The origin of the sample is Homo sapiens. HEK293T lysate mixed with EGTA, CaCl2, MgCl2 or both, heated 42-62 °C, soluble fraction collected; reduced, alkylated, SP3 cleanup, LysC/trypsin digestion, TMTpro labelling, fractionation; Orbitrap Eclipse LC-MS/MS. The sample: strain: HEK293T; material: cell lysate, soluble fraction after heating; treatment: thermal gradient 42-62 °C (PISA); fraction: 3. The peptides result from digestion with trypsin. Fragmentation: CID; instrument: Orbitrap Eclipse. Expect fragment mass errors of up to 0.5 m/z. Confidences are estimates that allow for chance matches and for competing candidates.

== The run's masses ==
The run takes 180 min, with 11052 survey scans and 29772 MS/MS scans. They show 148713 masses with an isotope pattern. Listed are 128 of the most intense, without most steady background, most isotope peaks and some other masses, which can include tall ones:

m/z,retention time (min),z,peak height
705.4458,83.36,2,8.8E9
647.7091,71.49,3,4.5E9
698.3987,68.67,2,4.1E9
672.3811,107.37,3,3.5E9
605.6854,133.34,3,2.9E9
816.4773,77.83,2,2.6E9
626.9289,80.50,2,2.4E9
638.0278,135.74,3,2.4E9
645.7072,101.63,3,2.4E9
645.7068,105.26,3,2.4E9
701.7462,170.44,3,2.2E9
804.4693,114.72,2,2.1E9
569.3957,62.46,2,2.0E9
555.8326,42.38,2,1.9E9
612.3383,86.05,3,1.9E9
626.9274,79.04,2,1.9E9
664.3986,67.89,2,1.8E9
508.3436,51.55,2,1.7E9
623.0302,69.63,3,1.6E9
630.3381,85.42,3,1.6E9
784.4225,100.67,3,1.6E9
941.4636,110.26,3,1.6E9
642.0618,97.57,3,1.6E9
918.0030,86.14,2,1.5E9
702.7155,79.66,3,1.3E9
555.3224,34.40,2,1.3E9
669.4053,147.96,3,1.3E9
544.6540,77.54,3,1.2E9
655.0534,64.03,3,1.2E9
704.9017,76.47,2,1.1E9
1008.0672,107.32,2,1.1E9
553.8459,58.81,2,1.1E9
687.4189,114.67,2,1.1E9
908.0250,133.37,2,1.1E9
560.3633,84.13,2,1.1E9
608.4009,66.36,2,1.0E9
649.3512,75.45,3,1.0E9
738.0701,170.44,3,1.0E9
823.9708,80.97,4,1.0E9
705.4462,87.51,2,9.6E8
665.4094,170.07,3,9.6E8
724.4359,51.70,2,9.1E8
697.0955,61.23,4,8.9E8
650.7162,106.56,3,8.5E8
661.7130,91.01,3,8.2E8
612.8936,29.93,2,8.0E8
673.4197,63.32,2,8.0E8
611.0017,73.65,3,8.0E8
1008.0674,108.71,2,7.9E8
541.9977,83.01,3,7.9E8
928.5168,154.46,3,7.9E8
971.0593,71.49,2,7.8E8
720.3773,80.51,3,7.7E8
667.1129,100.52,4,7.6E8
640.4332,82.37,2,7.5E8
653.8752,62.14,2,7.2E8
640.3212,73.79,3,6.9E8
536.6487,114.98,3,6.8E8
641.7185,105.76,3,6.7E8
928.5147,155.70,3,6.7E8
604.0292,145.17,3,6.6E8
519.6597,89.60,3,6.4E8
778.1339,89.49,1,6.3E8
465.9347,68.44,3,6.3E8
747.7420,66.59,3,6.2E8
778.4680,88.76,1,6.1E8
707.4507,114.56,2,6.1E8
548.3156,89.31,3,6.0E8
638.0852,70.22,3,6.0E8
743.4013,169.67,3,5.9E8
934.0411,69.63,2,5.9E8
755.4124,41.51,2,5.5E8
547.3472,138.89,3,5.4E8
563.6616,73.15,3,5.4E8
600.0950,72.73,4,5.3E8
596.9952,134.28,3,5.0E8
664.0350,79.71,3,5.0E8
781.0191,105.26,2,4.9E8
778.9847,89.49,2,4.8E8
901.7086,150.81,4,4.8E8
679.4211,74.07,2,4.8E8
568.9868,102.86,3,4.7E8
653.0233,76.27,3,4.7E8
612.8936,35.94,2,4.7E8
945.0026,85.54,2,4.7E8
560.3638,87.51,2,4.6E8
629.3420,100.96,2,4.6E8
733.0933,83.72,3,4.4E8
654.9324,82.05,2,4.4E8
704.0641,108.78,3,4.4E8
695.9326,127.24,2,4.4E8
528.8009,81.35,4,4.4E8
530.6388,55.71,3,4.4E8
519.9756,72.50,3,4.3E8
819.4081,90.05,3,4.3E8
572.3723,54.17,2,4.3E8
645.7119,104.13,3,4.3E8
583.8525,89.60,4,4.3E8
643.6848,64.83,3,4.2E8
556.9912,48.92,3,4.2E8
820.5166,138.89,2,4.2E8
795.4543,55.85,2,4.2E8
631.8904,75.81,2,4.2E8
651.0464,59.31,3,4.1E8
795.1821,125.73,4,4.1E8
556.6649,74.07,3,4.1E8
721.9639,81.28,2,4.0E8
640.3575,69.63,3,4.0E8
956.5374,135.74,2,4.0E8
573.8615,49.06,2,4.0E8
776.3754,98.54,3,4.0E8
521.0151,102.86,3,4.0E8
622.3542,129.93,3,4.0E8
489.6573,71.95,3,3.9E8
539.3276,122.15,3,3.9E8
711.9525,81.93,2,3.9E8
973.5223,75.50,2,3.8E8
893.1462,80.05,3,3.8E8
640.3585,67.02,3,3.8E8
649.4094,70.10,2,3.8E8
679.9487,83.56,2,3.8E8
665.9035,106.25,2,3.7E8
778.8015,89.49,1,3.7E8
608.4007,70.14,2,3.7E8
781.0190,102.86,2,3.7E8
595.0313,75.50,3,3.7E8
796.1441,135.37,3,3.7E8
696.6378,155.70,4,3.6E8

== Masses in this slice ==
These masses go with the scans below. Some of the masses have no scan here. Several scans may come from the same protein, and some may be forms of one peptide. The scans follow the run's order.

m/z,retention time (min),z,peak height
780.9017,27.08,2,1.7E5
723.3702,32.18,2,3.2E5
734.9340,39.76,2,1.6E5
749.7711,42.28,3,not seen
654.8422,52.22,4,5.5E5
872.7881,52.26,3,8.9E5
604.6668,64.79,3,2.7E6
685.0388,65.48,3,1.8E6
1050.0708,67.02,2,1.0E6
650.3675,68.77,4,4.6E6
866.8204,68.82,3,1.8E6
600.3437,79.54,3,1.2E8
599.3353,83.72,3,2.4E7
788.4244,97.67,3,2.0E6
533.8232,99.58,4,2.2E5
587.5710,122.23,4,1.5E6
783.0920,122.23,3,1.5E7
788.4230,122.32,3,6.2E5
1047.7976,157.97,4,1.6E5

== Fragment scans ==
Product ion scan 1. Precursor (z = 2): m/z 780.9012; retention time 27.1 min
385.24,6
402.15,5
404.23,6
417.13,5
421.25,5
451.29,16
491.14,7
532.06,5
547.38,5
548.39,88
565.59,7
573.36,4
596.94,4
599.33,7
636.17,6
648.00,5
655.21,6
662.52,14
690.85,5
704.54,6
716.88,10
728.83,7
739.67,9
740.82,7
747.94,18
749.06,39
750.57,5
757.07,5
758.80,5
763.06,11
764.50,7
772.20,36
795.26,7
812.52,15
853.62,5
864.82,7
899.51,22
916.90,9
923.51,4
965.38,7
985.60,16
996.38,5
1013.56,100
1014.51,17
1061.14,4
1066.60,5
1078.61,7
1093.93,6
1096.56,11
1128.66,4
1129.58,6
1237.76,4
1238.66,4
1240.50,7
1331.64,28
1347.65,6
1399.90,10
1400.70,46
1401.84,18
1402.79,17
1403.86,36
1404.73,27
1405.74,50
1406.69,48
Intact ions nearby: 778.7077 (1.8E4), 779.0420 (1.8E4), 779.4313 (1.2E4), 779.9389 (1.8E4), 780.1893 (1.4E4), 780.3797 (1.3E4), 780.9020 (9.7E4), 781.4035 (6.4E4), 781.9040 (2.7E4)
Putative IDs:
#1 [TMTpro]-C[Carbamidomethyl]W[Dioxidation]ESNPK[TMTpro] (confidence 90%)
Ion assignments:
451.29,y1+
548.39,y2+
662.52,y3+
772.20,p-H2O++
812.52,b3+
899.51,b4+
996.38,b5-NH3+
1013.56,b5+
1014.51,b5+ M+1
1078.61,y6-H2O+
1096.56,y6+

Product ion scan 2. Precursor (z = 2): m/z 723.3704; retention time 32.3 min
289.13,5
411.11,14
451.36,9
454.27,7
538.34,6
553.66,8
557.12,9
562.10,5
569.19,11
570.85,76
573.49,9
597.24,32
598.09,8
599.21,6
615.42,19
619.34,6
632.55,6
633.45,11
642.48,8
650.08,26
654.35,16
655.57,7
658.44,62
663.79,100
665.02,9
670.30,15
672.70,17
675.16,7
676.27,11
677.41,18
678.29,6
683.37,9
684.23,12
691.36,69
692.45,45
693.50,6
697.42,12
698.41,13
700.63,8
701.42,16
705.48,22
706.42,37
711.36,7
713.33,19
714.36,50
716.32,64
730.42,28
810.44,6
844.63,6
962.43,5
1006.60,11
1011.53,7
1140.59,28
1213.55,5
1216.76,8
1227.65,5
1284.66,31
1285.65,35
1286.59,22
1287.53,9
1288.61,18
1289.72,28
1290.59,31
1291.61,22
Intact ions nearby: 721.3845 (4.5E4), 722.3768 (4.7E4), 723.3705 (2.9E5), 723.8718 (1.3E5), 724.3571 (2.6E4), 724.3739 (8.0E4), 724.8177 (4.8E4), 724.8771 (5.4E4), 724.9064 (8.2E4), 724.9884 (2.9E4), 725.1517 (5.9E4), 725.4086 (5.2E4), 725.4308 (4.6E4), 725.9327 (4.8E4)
Putative IDs:
#1 [TMTpro]-GPRDPPSEWT (confidence 99%)
Ion assignments:
289.13,y2-NH3+
570.85,b8++
597.24,b3-H2O+
598.09,b3-H2O+ M+1
615.42,b3+
619.34,y5+
663.79,b9++
698.41,y6-H2O+
713.33,b4-NH3+
714.36,p-H2O++
716.32,y6+
730.42,b4+
810.44,b5-NH3+
1011.53,b7+
1140.59,b8+

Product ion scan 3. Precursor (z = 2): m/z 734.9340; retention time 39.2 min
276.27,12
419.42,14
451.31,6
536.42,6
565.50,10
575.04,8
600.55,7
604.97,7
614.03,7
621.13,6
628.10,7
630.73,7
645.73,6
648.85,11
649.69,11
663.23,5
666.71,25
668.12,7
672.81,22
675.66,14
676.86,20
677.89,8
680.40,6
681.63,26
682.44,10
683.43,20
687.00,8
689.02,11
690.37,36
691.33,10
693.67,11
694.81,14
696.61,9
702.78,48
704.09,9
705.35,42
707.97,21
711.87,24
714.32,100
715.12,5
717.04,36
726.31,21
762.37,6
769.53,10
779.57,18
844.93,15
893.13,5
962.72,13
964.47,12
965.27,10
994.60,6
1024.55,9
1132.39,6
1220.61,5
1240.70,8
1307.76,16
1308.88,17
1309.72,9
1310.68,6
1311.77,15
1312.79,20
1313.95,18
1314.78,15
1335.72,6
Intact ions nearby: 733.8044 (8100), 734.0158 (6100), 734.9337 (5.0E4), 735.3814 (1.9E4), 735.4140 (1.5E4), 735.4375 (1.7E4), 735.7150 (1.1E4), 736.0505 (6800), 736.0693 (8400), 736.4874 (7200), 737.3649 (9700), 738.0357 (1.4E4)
Putative IDs:
#1 [TMTpro]-NVGDITNK[TMTpro] (confidence 90%)
Ion assignments:
419.42,b1+
451.31,y1+
565.50,y2+
666.71,y3+
690.37,b4+
691.33,b4+ M+1
726.31,p-H2O++
779.57,y4+

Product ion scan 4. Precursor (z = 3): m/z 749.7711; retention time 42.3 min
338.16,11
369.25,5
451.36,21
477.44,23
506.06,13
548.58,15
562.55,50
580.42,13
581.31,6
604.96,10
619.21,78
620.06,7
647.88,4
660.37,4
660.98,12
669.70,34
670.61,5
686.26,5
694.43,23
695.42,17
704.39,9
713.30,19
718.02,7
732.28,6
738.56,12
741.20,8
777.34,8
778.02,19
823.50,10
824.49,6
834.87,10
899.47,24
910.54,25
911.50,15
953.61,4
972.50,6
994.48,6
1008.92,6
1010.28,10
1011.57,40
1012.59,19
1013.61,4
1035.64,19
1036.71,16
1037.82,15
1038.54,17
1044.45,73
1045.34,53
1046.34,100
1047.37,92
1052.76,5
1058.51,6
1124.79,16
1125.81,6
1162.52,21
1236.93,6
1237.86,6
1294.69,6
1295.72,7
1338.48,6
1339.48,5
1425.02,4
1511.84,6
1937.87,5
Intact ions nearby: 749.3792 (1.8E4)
Putative IDs:
#1 [TMTpro]-K[TMTpro]SEGLITSENEK[TMTpro] (confidence 99%)
Ion assignments:
369.25,b1++
451.36,y1+
477.44,b3++
506.06,b4++ or y6++
562.55,b5++
580.42,y2+
581.31,y2+ M+1
619.21,b6++ or y8++
647.88,y9++
660.37,b7-H2O++
669.70,b7++
694.43,y3+
713.30,b8++
777.34,b9++
823.50,y4+
834.87,b10++
899.47,b11++
910.54,y5+
911.50,y5+ M+1
953.61,b3+
994.48,y6-NH3+
1011.57,y6+
1012.59,y6+ M+1
1124.79,y7+
1125.81,y7+ M+1
1236.93,b6+
1294.69,y9+
1425.02,b8+

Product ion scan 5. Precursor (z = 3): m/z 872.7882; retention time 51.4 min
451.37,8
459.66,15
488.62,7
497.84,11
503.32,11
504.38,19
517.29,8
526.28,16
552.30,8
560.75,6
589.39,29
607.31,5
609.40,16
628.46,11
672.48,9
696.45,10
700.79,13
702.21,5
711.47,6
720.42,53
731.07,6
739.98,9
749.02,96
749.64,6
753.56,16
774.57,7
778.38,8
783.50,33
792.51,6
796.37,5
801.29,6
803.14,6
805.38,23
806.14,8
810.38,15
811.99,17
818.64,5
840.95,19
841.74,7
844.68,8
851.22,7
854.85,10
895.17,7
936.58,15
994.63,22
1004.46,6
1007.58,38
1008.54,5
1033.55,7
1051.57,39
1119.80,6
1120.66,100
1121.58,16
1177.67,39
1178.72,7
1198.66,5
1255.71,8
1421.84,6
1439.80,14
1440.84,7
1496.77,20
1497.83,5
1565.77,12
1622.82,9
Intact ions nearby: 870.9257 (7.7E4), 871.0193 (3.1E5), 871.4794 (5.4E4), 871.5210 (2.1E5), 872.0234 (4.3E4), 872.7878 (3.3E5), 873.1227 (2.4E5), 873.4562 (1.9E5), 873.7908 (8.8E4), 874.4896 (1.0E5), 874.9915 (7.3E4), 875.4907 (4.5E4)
Putative IDs:
#1 [TMTpro]-ASGSGGGSAALGPSGFGPSGGSGTK[TMTpro] (confidence 99%)
Ion assignments:
451.37,y1+
497.84,y8++
503.32,b3-NH3+
504.38,b10++
526.28,y9++
552.30,y2+
589.39,b4-H2O+ or b12++
607.31,b4+
609.40,y3+
628.46,y11++
696.45,y4+
711.47,y13-H2O++
720.42,y13++
739.98,y14-H2O++
749.02,y14++
753.56,y5+
774.57,b16-H2O++
778.38,b7+
783.50,b16++
792.51,y6-H2O+
803.14,b17-H2O++
805.38,y15++
810.38,y6+
811.99,b17++
840.95,y16++
895.17,b19-H2O++
936.58,b9+
994.63,y8+
1004.46,b22++
1007.58,b10+
1008.54,b10+ M+1
1051.57,y9+
1120.66,b11+
1121.58,b11+ M+1
1177.67,b12+
1178.72,b12+ M+1
1198.66,y10+
1255.71,y11+
1421.84,y13-H2O+
1439.80,y13+
1440.84,y13+ M+1
1496.77,y14+
1497.83,y14+ M+1
1565.77,b16+
1622.82,b17+

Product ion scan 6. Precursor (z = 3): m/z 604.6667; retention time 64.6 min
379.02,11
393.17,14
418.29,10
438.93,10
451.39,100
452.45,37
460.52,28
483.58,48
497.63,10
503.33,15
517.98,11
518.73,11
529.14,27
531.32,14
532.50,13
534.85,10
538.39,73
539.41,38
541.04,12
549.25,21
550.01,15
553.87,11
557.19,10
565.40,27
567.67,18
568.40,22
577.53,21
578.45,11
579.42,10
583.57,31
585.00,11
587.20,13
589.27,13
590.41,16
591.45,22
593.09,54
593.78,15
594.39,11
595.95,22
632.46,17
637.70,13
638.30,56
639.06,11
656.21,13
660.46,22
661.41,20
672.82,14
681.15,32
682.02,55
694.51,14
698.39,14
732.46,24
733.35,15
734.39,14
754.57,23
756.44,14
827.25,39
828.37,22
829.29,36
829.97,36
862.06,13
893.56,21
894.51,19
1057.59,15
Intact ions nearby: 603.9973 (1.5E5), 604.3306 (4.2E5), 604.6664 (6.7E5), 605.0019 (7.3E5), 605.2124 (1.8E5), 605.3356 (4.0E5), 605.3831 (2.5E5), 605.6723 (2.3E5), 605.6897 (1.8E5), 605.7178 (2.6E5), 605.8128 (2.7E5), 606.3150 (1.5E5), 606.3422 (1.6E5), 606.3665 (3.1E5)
Putative IDs:
#1 [TMTpro]-ILTTC[Carbamidomethyl]YM[Oxidation]ASK[TMTpro] (confidence 99%)
Ion assignments:
418.29,b1+
451.39,y1+
452.45,y1+ M+1
460.52,y5++
529.14,b6++
531.32,b2+ or y6-H2O++
538.39,y2+
632.46,b3+
638.30,b8++
681.15,b9++
756.44,y4+
893.56,b5+

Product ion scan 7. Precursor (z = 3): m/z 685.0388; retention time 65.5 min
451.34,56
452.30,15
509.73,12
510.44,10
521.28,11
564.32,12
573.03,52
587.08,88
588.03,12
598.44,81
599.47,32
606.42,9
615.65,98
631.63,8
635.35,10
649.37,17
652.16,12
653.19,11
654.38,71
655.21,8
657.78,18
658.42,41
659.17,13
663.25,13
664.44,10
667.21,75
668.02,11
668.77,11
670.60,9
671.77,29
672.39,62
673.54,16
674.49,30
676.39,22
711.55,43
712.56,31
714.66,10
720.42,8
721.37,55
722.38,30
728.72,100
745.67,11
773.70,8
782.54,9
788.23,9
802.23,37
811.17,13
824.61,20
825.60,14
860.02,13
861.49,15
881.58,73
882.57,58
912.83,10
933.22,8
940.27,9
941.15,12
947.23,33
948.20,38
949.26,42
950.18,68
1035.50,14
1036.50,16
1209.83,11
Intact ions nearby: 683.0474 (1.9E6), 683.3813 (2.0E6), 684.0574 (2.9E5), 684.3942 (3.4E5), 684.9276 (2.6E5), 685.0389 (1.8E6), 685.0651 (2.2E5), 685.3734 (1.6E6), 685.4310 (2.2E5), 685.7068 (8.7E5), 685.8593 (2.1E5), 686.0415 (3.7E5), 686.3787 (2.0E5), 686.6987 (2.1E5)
Putative IDs:
#1 [TMTpro]-ETADC[Carbamidomethyl]PGHGLLFK[TMTpro] (confidence 99%)
Ion assignments:
451.34,y1+
452.30,y1+ M+1
587.08,y8++ or b8++
598.44,y2+
599.47,y2+ M+1
606.42,b3+ or b9-H2O++
615.65,b9++
667.21,y9++
671.77,b10++
711.55,y3+
721.37,b4+
722.38,b4+ M+1
728.72,b11++
802.23,b12++
824.61,y4+
825.60,y4+ M+1
881.58,y5+
1035.50,b7+

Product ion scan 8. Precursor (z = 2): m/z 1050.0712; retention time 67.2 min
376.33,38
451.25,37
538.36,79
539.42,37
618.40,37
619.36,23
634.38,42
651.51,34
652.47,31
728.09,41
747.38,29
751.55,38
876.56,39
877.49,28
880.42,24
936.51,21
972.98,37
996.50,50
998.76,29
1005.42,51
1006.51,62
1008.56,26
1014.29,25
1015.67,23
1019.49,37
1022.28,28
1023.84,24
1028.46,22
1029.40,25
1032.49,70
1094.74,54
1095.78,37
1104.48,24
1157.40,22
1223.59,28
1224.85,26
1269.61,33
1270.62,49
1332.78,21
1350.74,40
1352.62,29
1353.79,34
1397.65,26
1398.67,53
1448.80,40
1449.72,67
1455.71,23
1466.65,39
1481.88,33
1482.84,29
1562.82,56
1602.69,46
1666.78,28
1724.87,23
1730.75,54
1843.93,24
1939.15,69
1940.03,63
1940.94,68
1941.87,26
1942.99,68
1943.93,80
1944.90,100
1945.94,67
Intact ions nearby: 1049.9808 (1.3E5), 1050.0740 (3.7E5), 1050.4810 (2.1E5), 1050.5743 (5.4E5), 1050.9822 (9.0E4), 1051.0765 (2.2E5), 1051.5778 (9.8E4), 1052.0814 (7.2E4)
Putative IDs:
#1 [TMTpro]-ALEEEEGGTEVLSK[TMTpro] (confidence 99%)
Ion assignments:
376.33,b1+
451.25,y1+
538.36,y2+
539.42,y2+ M+1
618.40,b3+
651.51,y3+
747.38,b4+
876.56,b5+
877.49,b5+ M+1
1094.74,y8+
1095.78,y8+ M+1
1223.59,y9+
1352.62,y10+
1448.80,b11+
1481.88,y11+
1482.84,y11+ M+1

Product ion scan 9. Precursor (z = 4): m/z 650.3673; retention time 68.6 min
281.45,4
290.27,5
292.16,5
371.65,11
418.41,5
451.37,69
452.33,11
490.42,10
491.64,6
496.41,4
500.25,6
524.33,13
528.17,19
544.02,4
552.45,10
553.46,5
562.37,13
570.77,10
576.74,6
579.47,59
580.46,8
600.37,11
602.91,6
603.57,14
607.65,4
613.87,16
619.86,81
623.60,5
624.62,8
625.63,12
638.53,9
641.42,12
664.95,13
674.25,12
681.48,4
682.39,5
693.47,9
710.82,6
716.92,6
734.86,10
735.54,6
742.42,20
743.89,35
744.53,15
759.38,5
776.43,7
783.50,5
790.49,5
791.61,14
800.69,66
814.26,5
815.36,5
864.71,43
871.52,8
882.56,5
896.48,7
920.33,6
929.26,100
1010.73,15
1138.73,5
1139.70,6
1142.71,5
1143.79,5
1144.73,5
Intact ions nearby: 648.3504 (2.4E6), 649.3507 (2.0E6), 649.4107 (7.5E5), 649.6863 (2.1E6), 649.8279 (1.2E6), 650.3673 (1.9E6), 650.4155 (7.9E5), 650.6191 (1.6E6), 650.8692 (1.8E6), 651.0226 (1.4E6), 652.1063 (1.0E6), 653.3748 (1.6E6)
Putative IDs:
#1 [TMTpro]-RQLQQLQEGTLQEYQK[TMTpro] (confidence 99%)
Ion assignments:
290.27,y2++
451.37,y1+
452.33,y1+ M+1
562.37,y2-NH3+
579.47,y2+
580.46,y2+ M+1
600.37,b7++
664.95,b8++
693.47,b9++
734.86,b10-H2O++
742.42,y3+
743.89,b10++
791.61,b11-H2O++
800.69,b11++
864.71,b12++
871.52,y4+
929.26,b13++
1010.73,b14++

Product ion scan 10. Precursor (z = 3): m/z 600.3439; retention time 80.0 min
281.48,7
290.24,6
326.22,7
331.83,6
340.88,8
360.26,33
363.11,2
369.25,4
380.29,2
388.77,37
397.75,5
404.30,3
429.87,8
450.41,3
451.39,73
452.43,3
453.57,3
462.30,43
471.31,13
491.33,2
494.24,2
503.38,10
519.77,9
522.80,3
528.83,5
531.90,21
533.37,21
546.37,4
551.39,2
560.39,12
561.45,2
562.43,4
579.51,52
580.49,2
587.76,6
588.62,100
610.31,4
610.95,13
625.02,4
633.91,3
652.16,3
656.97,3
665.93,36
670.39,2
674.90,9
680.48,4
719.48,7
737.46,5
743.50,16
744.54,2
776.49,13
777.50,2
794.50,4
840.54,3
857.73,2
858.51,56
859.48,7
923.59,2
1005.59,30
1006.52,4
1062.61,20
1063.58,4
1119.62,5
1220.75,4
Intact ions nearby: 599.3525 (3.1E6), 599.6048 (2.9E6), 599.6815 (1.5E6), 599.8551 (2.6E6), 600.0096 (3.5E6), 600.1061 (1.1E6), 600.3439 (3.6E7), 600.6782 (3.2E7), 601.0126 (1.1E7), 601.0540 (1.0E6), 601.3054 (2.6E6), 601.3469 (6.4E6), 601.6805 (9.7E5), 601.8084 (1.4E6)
Putative IDs:
#1 [TMTpro]-VEPLDFGGTQK[TMTpro] (confidence 99%)
Ion assignments:
290.24,y2++
340.88,y3++
369.25,y4++
388.77,y5-H2O++
397.75,y5++
404.30,b1+
429.87,b5++
451.39,y1+
452.43,y1+ M+1
462.30,y6-H2O++
471.31,y6++
503.38,b6++
519.77,y7-H2O++
522.80,b7-H2O++
528.83,y7++
531.90,b7++
533.37,b2+
551.39,b8-H2O++
560.39,b8++
562.43,y2-NH3+
579.51,y2+
580.49,y2+ M+1
610.95,b9++
633.91,y9++
665.93,b10-H2O++
674.90,b10++
680.48,y3+
719.48,y4-H2O+
737.46,y4+
743.50,b4+
744.54,b4+ M+1
776.49,y5-H2O+
794.50,y5+
840.54,b5-H2O+
858.51,b5+
859.48,b5+ M+1
1005.59,b6+
1006.52,b6+ M+1
1062.61,b7+
1063.58,b7+ M+1
1119.62,b8+
1220.75,b9+

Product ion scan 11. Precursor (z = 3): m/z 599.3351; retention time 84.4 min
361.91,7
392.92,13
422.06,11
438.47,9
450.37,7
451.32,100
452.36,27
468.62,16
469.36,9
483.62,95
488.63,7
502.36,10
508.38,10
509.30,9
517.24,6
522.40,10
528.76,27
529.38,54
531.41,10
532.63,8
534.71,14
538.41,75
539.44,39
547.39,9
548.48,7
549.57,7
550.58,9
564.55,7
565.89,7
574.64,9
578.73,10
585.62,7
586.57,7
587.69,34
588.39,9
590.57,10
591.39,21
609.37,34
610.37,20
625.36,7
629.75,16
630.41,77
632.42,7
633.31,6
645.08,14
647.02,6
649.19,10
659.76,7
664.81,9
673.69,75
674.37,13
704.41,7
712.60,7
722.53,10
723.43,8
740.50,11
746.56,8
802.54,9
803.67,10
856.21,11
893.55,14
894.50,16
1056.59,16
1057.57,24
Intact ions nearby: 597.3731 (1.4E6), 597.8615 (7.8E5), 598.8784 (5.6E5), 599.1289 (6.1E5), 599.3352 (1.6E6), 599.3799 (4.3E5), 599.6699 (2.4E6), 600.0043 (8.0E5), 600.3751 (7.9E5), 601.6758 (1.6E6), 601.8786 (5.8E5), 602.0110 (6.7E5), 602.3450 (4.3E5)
Compared with scan 6, this peptide measures about 15.99 Da lighter. Recurring here: scan 6's b3+, b5+, b6++, y1+ and y2+. Moved by the same mass: scan 6's y4+ to 740.50.
Putative IDs:
#1 [TMTpro]-ILTTC[Carbamidomethyl]YMASK[TMTpro] (confidence 99%)
Ion assignments:
438.47,b5-H2O++
451.32,y1+
528.76,b6++
531.41,b2+
538.41,y2+
591.39,y3-H2O+
609.37,y3+
632.42,b3+
673.69,b9++
740.50,y4+
893.55,b5+
1056.59,b6+

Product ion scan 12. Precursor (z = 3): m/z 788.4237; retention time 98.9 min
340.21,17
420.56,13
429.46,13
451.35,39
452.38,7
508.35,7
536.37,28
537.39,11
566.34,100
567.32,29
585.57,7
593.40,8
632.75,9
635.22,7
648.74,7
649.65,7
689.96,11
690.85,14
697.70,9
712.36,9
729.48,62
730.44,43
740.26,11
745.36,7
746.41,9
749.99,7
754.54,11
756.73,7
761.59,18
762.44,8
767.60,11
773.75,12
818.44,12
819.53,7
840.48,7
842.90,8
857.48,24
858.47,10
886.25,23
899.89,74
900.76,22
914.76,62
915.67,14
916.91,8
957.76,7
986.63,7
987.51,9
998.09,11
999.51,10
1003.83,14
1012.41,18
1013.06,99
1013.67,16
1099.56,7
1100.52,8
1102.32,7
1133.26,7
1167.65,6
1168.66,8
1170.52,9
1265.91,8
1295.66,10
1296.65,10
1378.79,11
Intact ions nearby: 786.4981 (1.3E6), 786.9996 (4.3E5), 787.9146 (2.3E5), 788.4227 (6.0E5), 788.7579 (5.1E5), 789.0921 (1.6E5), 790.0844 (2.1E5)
Putative IDs:
#1 LILPVGPAGGNQM[Oxidation]LEQYDK[TMTpro] (confidence 99%)
Ion assignments:
340.21,b3+
429.46,y4++ or b10-H2O++
451.35,y1+
452.38,y1+ M+1
508.35,a5+
536.37,b5+
537.39,b5+ M+1
566.34,y2+
567.32,y2+ M+1
593.40,b6+
632.75,b13++
712.36,y3-NH3+
729.48,y3+
761.59,b8+
762.44,b8+ M+1
773.75,y10++
818.44,b9+
819.53,b9+ M+1
840.48,y4-NH3+
857.48,y4+
858.47,y4+ M+1
886.25,y13++
899.89,b17++
914.76,y14++
986.63,y5+
1012.41,y16++
1099.56,y6+

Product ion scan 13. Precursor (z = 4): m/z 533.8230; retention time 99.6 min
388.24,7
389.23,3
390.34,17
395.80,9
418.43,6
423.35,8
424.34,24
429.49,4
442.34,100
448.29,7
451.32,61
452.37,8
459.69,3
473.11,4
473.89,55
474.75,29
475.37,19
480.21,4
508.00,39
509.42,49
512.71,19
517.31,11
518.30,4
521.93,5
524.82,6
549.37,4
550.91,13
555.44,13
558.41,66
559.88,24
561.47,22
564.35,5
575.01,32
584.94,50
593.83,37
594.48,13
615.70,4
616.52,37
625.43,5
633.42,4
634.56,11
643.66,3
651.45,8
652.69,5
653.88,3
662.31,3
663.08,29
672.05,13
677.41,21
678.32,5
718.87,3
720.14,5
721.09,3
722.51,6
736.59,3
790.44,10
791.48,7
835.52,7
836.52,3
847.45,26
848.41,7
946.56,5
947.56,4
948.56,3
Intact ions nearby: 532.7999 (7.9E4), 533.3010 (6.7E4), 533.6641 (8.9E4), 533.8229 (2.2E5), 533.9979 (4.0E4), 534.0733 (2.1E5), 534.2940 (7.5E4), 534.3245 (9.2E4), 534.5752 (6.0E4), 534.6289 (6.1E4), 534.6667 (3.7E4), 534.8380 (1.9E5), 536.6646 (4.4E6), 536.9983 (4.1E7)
Putative IDs:
#1 [TMTpro]-AWDIGVATMK[TMTpro]K[TMTpro] (confidence 99%)
Ion assignments:
424.34,b5++
451.32,y1+
452.37,y1+ M+1
473.89,b6++
508.00,y3++
509.42,b7++
550.91,b8-H2O++
558.41,y4++
559.88,b8++
593.83,y5++
616.52,b9-H2O++
634.56,y6-H2O++
663.08,y7-H2O++
672.05,y7++
677.41,b3+
678.32,b3+ M+1
790.44,b4+
847.45,b5+
848.41,b5+ M+1
946.56,b6+

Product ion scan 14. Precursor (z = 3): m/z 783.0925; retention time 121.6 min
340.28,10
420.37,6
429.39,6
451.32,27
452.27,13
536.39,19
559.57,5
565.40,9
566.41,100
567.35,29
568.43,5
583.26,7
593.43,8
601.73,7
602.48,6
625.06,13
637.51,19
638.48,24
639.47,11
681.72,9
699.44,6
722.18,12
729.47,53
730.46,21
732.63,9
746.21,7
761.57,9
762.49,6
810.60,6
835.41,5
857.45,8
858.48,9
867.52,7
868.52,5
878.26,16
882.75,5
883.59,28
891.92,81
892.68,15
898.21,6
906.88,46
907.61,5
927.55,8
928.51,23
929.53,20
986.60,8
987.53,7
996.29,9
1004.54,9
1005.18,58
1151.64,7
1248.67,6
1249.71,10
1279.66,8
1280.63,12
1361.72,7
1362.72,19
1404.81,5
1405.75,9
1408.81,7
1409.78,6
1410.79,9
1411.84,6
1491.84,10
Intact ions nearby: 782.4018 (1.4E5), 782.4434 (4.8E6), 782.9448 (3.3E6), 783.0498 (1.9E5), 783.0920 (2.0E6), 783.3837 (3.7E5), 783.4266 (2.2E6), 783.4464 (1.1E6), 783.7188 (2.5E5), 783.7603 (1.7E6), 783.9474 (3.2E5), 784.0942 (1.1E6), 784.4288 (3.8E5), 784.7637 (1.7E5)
Relative to scan 12, this peptide measures about 15.99 Da lighter. Recurring here: scan 12's b5+, b6+, b8+, y1+, y2+, y3+, y4+ and y5+. Shifted by that mass, divided by the ion's charge: scan 12's b13++ to 625.06, b17++ to 891.92, y13++ to 878.26, y14++ to 906.88, y16++ to 1004.54.
Putative IDs:
#1 LILPVGPAGGNQMLEQYDK[TMTpro] (confidence 99%)
Ion assignments:
340.28,b3+
451.32,y1+
536.39,b5+
559.57,b12++
565.40,a6+
566.41,y2+
567.35,y2+ M+1
593.43,b6+
625.06,b13++
681.72,b14++
729.47,y3+
730.46,y3+ M+1
746.21,b15++
761.57,b8+
857.45,y4+
878.26,y13++
891.92,b17++
906.88,y14++
986.60,y5+
1004.54,y16++
1248.67,b13+
1361.72,b14+

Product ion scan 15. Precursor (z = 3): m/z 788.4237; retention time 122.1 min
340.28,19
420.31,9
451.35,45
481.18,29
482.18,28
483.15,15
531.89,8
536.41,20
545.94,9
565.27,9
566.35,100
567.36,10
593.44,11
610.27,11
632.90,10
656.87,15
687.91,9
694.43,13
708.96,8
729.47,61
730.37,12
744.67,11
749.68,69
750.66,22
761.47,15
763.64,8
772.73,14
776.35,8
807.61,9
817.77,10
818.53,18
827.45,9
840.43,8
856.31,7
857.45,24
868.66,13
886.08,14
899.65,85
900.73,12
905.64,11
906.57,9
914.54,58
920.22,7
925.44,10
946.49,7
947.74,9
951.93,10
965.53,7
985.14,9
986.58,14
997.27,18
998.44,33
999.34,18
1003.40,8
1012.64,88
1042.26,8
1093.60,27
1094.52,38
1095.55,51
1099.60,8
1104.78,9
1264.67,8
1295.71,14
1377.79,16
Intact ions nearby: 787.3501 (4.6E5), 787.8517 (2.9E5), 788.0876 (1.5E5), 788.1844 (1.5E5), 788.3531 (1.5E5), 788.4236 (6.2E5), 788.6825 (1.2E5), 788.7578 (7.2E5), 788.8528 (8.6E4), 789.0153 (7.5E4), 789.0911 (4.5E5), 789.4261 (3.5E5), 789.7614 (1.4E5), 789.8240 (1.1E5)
The same precursor as scan 12, but 23 min later. Shared peaks include scan 12's y2+, y3+, y4+, y5+, y6+, y13++, y14++ and y16++.
Putative IDs:
#1 LILPVGPAGGNQM[Oxidation]LEQYDK[TMTpro] (confidence 99%)
Ion assignments:
340.28,b3+
451.35,y1+
536.41,b5+
566.35,y2+
567.36,y2+ M+1
593.44,b6+
632.90,b13++
687.91,y8++
729.47,y3+
730.37,y3+ M+1
761.47,b8+
818.53,b9+
840.43,y4-NH3+
857.45,y4+
886.08,y13++
899.65,b17++
905.64,y14-H2O++
914.54,y14++
986.58,y5+
1012.64,y16++
1099.60,y6+
1264.67,b13+
1377.79,b14+

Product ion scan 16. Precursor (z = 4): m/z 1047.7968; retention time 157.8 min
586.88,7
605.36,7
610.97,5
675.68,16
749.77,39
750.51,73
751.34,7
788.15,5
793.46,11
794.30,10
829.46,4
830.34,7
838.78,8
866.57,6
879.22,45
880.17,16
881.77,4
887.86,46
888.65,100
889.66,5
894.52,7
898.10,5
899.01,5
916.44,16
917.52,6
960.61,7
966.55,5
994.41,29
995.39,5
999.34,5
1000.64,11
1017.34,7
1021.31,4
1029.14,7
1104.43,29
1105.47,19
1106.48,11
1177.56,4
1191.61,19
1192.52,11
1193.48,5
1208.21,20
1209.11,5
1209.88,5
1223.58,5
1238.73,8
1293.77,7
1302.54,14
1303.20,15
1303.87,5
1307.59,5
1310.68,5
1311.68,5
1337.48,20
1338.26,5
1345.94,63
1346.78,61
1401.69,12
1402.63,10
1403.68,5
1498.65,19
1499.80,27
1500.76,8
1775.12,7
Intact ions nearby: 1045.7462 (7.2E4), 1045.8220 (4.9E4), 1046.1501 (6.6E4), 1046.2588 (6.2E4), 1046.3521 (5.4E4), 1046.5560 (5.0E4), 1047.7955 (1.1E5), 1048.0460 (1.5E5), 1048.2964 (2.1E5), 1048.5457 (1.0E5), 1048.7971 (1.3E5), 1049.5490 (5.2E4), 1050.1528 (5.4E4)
Putative IDs:
#1 [TMTpro]-LAALK[TMTpro]DEPQTVPDVPSFGESPPLSPIDMDTQER (confidence 90%)
Ion assignments:
610.97,b6++
675.68,b7++
749.77,y13++
788.15,b9++
793.46,y14++
879.22,b11-H2O++
887.86,b11++
994.41,y18-H2O++ or b13++
1104.43,y9+
1105.47,y9+ M+1
1191.61,y10+
1192.52,y10+ M+1
1302.54,b19++
1307.59,y24++
1345.94,b20++
1401.69,y12+
1402.63,y12+ M+1
1498.65,y13+
1499.80,b23++
1775.12,b11+

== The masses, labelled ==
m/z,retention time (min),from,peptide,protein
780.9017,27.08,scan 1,[TMTpro]-C[Carbamidomethyl]W[Dioxidation]ESNPK[TMTpro],HEXB
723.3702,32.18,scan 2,[TMTpro]-GPRDPPSEWT,PTPN12
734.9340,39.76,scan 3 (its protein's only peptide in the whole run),[TMTpro]-NVGDITNK[TMTpro],R3HCC1L (rests on one peptide)
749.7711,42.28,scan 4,[TMTpro]-K[TMTpro]SEGLITSENEK[TMTpro],PTPN12
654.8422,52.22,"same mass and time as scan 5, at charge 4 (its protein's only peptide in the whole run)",[TMTpro]-ASGSGGGSAALGPSGFGPSGGSGTK[TMTpro],BRD2 (rests on one peptide)
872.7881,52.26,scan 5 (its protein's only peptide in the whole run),[TMTpro]-ASGSGGGSAALGPSGFGPSGGSGTK[TMTpro],BRD2 (rests on one peptide)
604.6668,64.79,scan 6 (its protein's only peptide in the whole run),[TMTpro]-ILTTC[Carbamidomethyl]YM[Oxidation]ASK[TMTpro],NADSYN1 (rests on one peptide)
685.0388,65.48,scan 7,[TMTpro]-ETADC[Carbamidomethyl]PGHGLLFK[TMTpro],DUS1L
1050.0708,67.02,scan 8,[TMTpro]-ALEEEEGGTEVLSK[TMTpro],DUS1L
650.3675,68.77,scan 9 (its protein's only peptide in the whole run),[TMTpro]-RQLQQLQEGTLQEYQK[TMTpro],SUDS3 (rests on one peptide)
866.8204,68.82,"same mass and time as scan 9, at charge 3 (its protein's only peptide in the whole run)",[TMTpro]-RQLQQLQEGTLQEYQK[TMTpro],SUDS3 (rests on one peptide)
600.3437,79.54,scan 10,[TMTpro]-VEPLDFGGTQK[TMTpro],HEXB
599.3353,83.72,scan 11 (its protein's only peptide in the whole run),[TMTpro]-ILTTC[Carbamidomethyl]YMASK[TMTpro],NADSYN1 (rests on one peptide)
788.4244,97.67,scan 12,LILPVGPAGGNQM[Oxidation]LEQYDK[TMTpro],PCMT1
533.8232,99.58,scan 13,[TMTpro]-AWDIGVATMK[TMTpro]K[TMTpro],FKBP5
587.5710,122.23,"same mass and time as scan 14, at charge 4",LILPVGPAGGNQMLEQYDK[TMTpro],PCMT1
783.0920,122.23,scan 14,LILPVGPAGGNQMLEQYDK[TMTpro],PCMT1
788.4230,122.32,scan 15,LILPVGPAGGNQM[Oxidation]LEQYDK[TMTpro],PCMT1
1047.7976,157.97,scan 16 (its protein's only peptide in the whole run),[TMTpro]-LAALK[TMTpro]DEPQTVPDVPSFGESPPLSPIDMDTQER,JUND (rests on one peptide)

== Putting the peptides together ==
- Scans 1 and 10: 2 peptides of Beta-hexosaminidase subunit beta (HEXB, P07686). These scans cover residues 360-366 and 466-476 of its 556 residues.
- Scans 2 and 4: 2 peptides of Tyrosine-protein phosphatase non-receptor type 12 (PTPN12, Q05209). These scans cover residues 712-723 and 771-780 of its 780 residues.
- Scans 7 and 8: 2 peptides of tRNA-dihydrouridine(16/17) synthase [NAD(P)(+)]-like (DUS1L, Q6P1R4). These scans cover residues 357-370 and 422-434 of its 473 residues.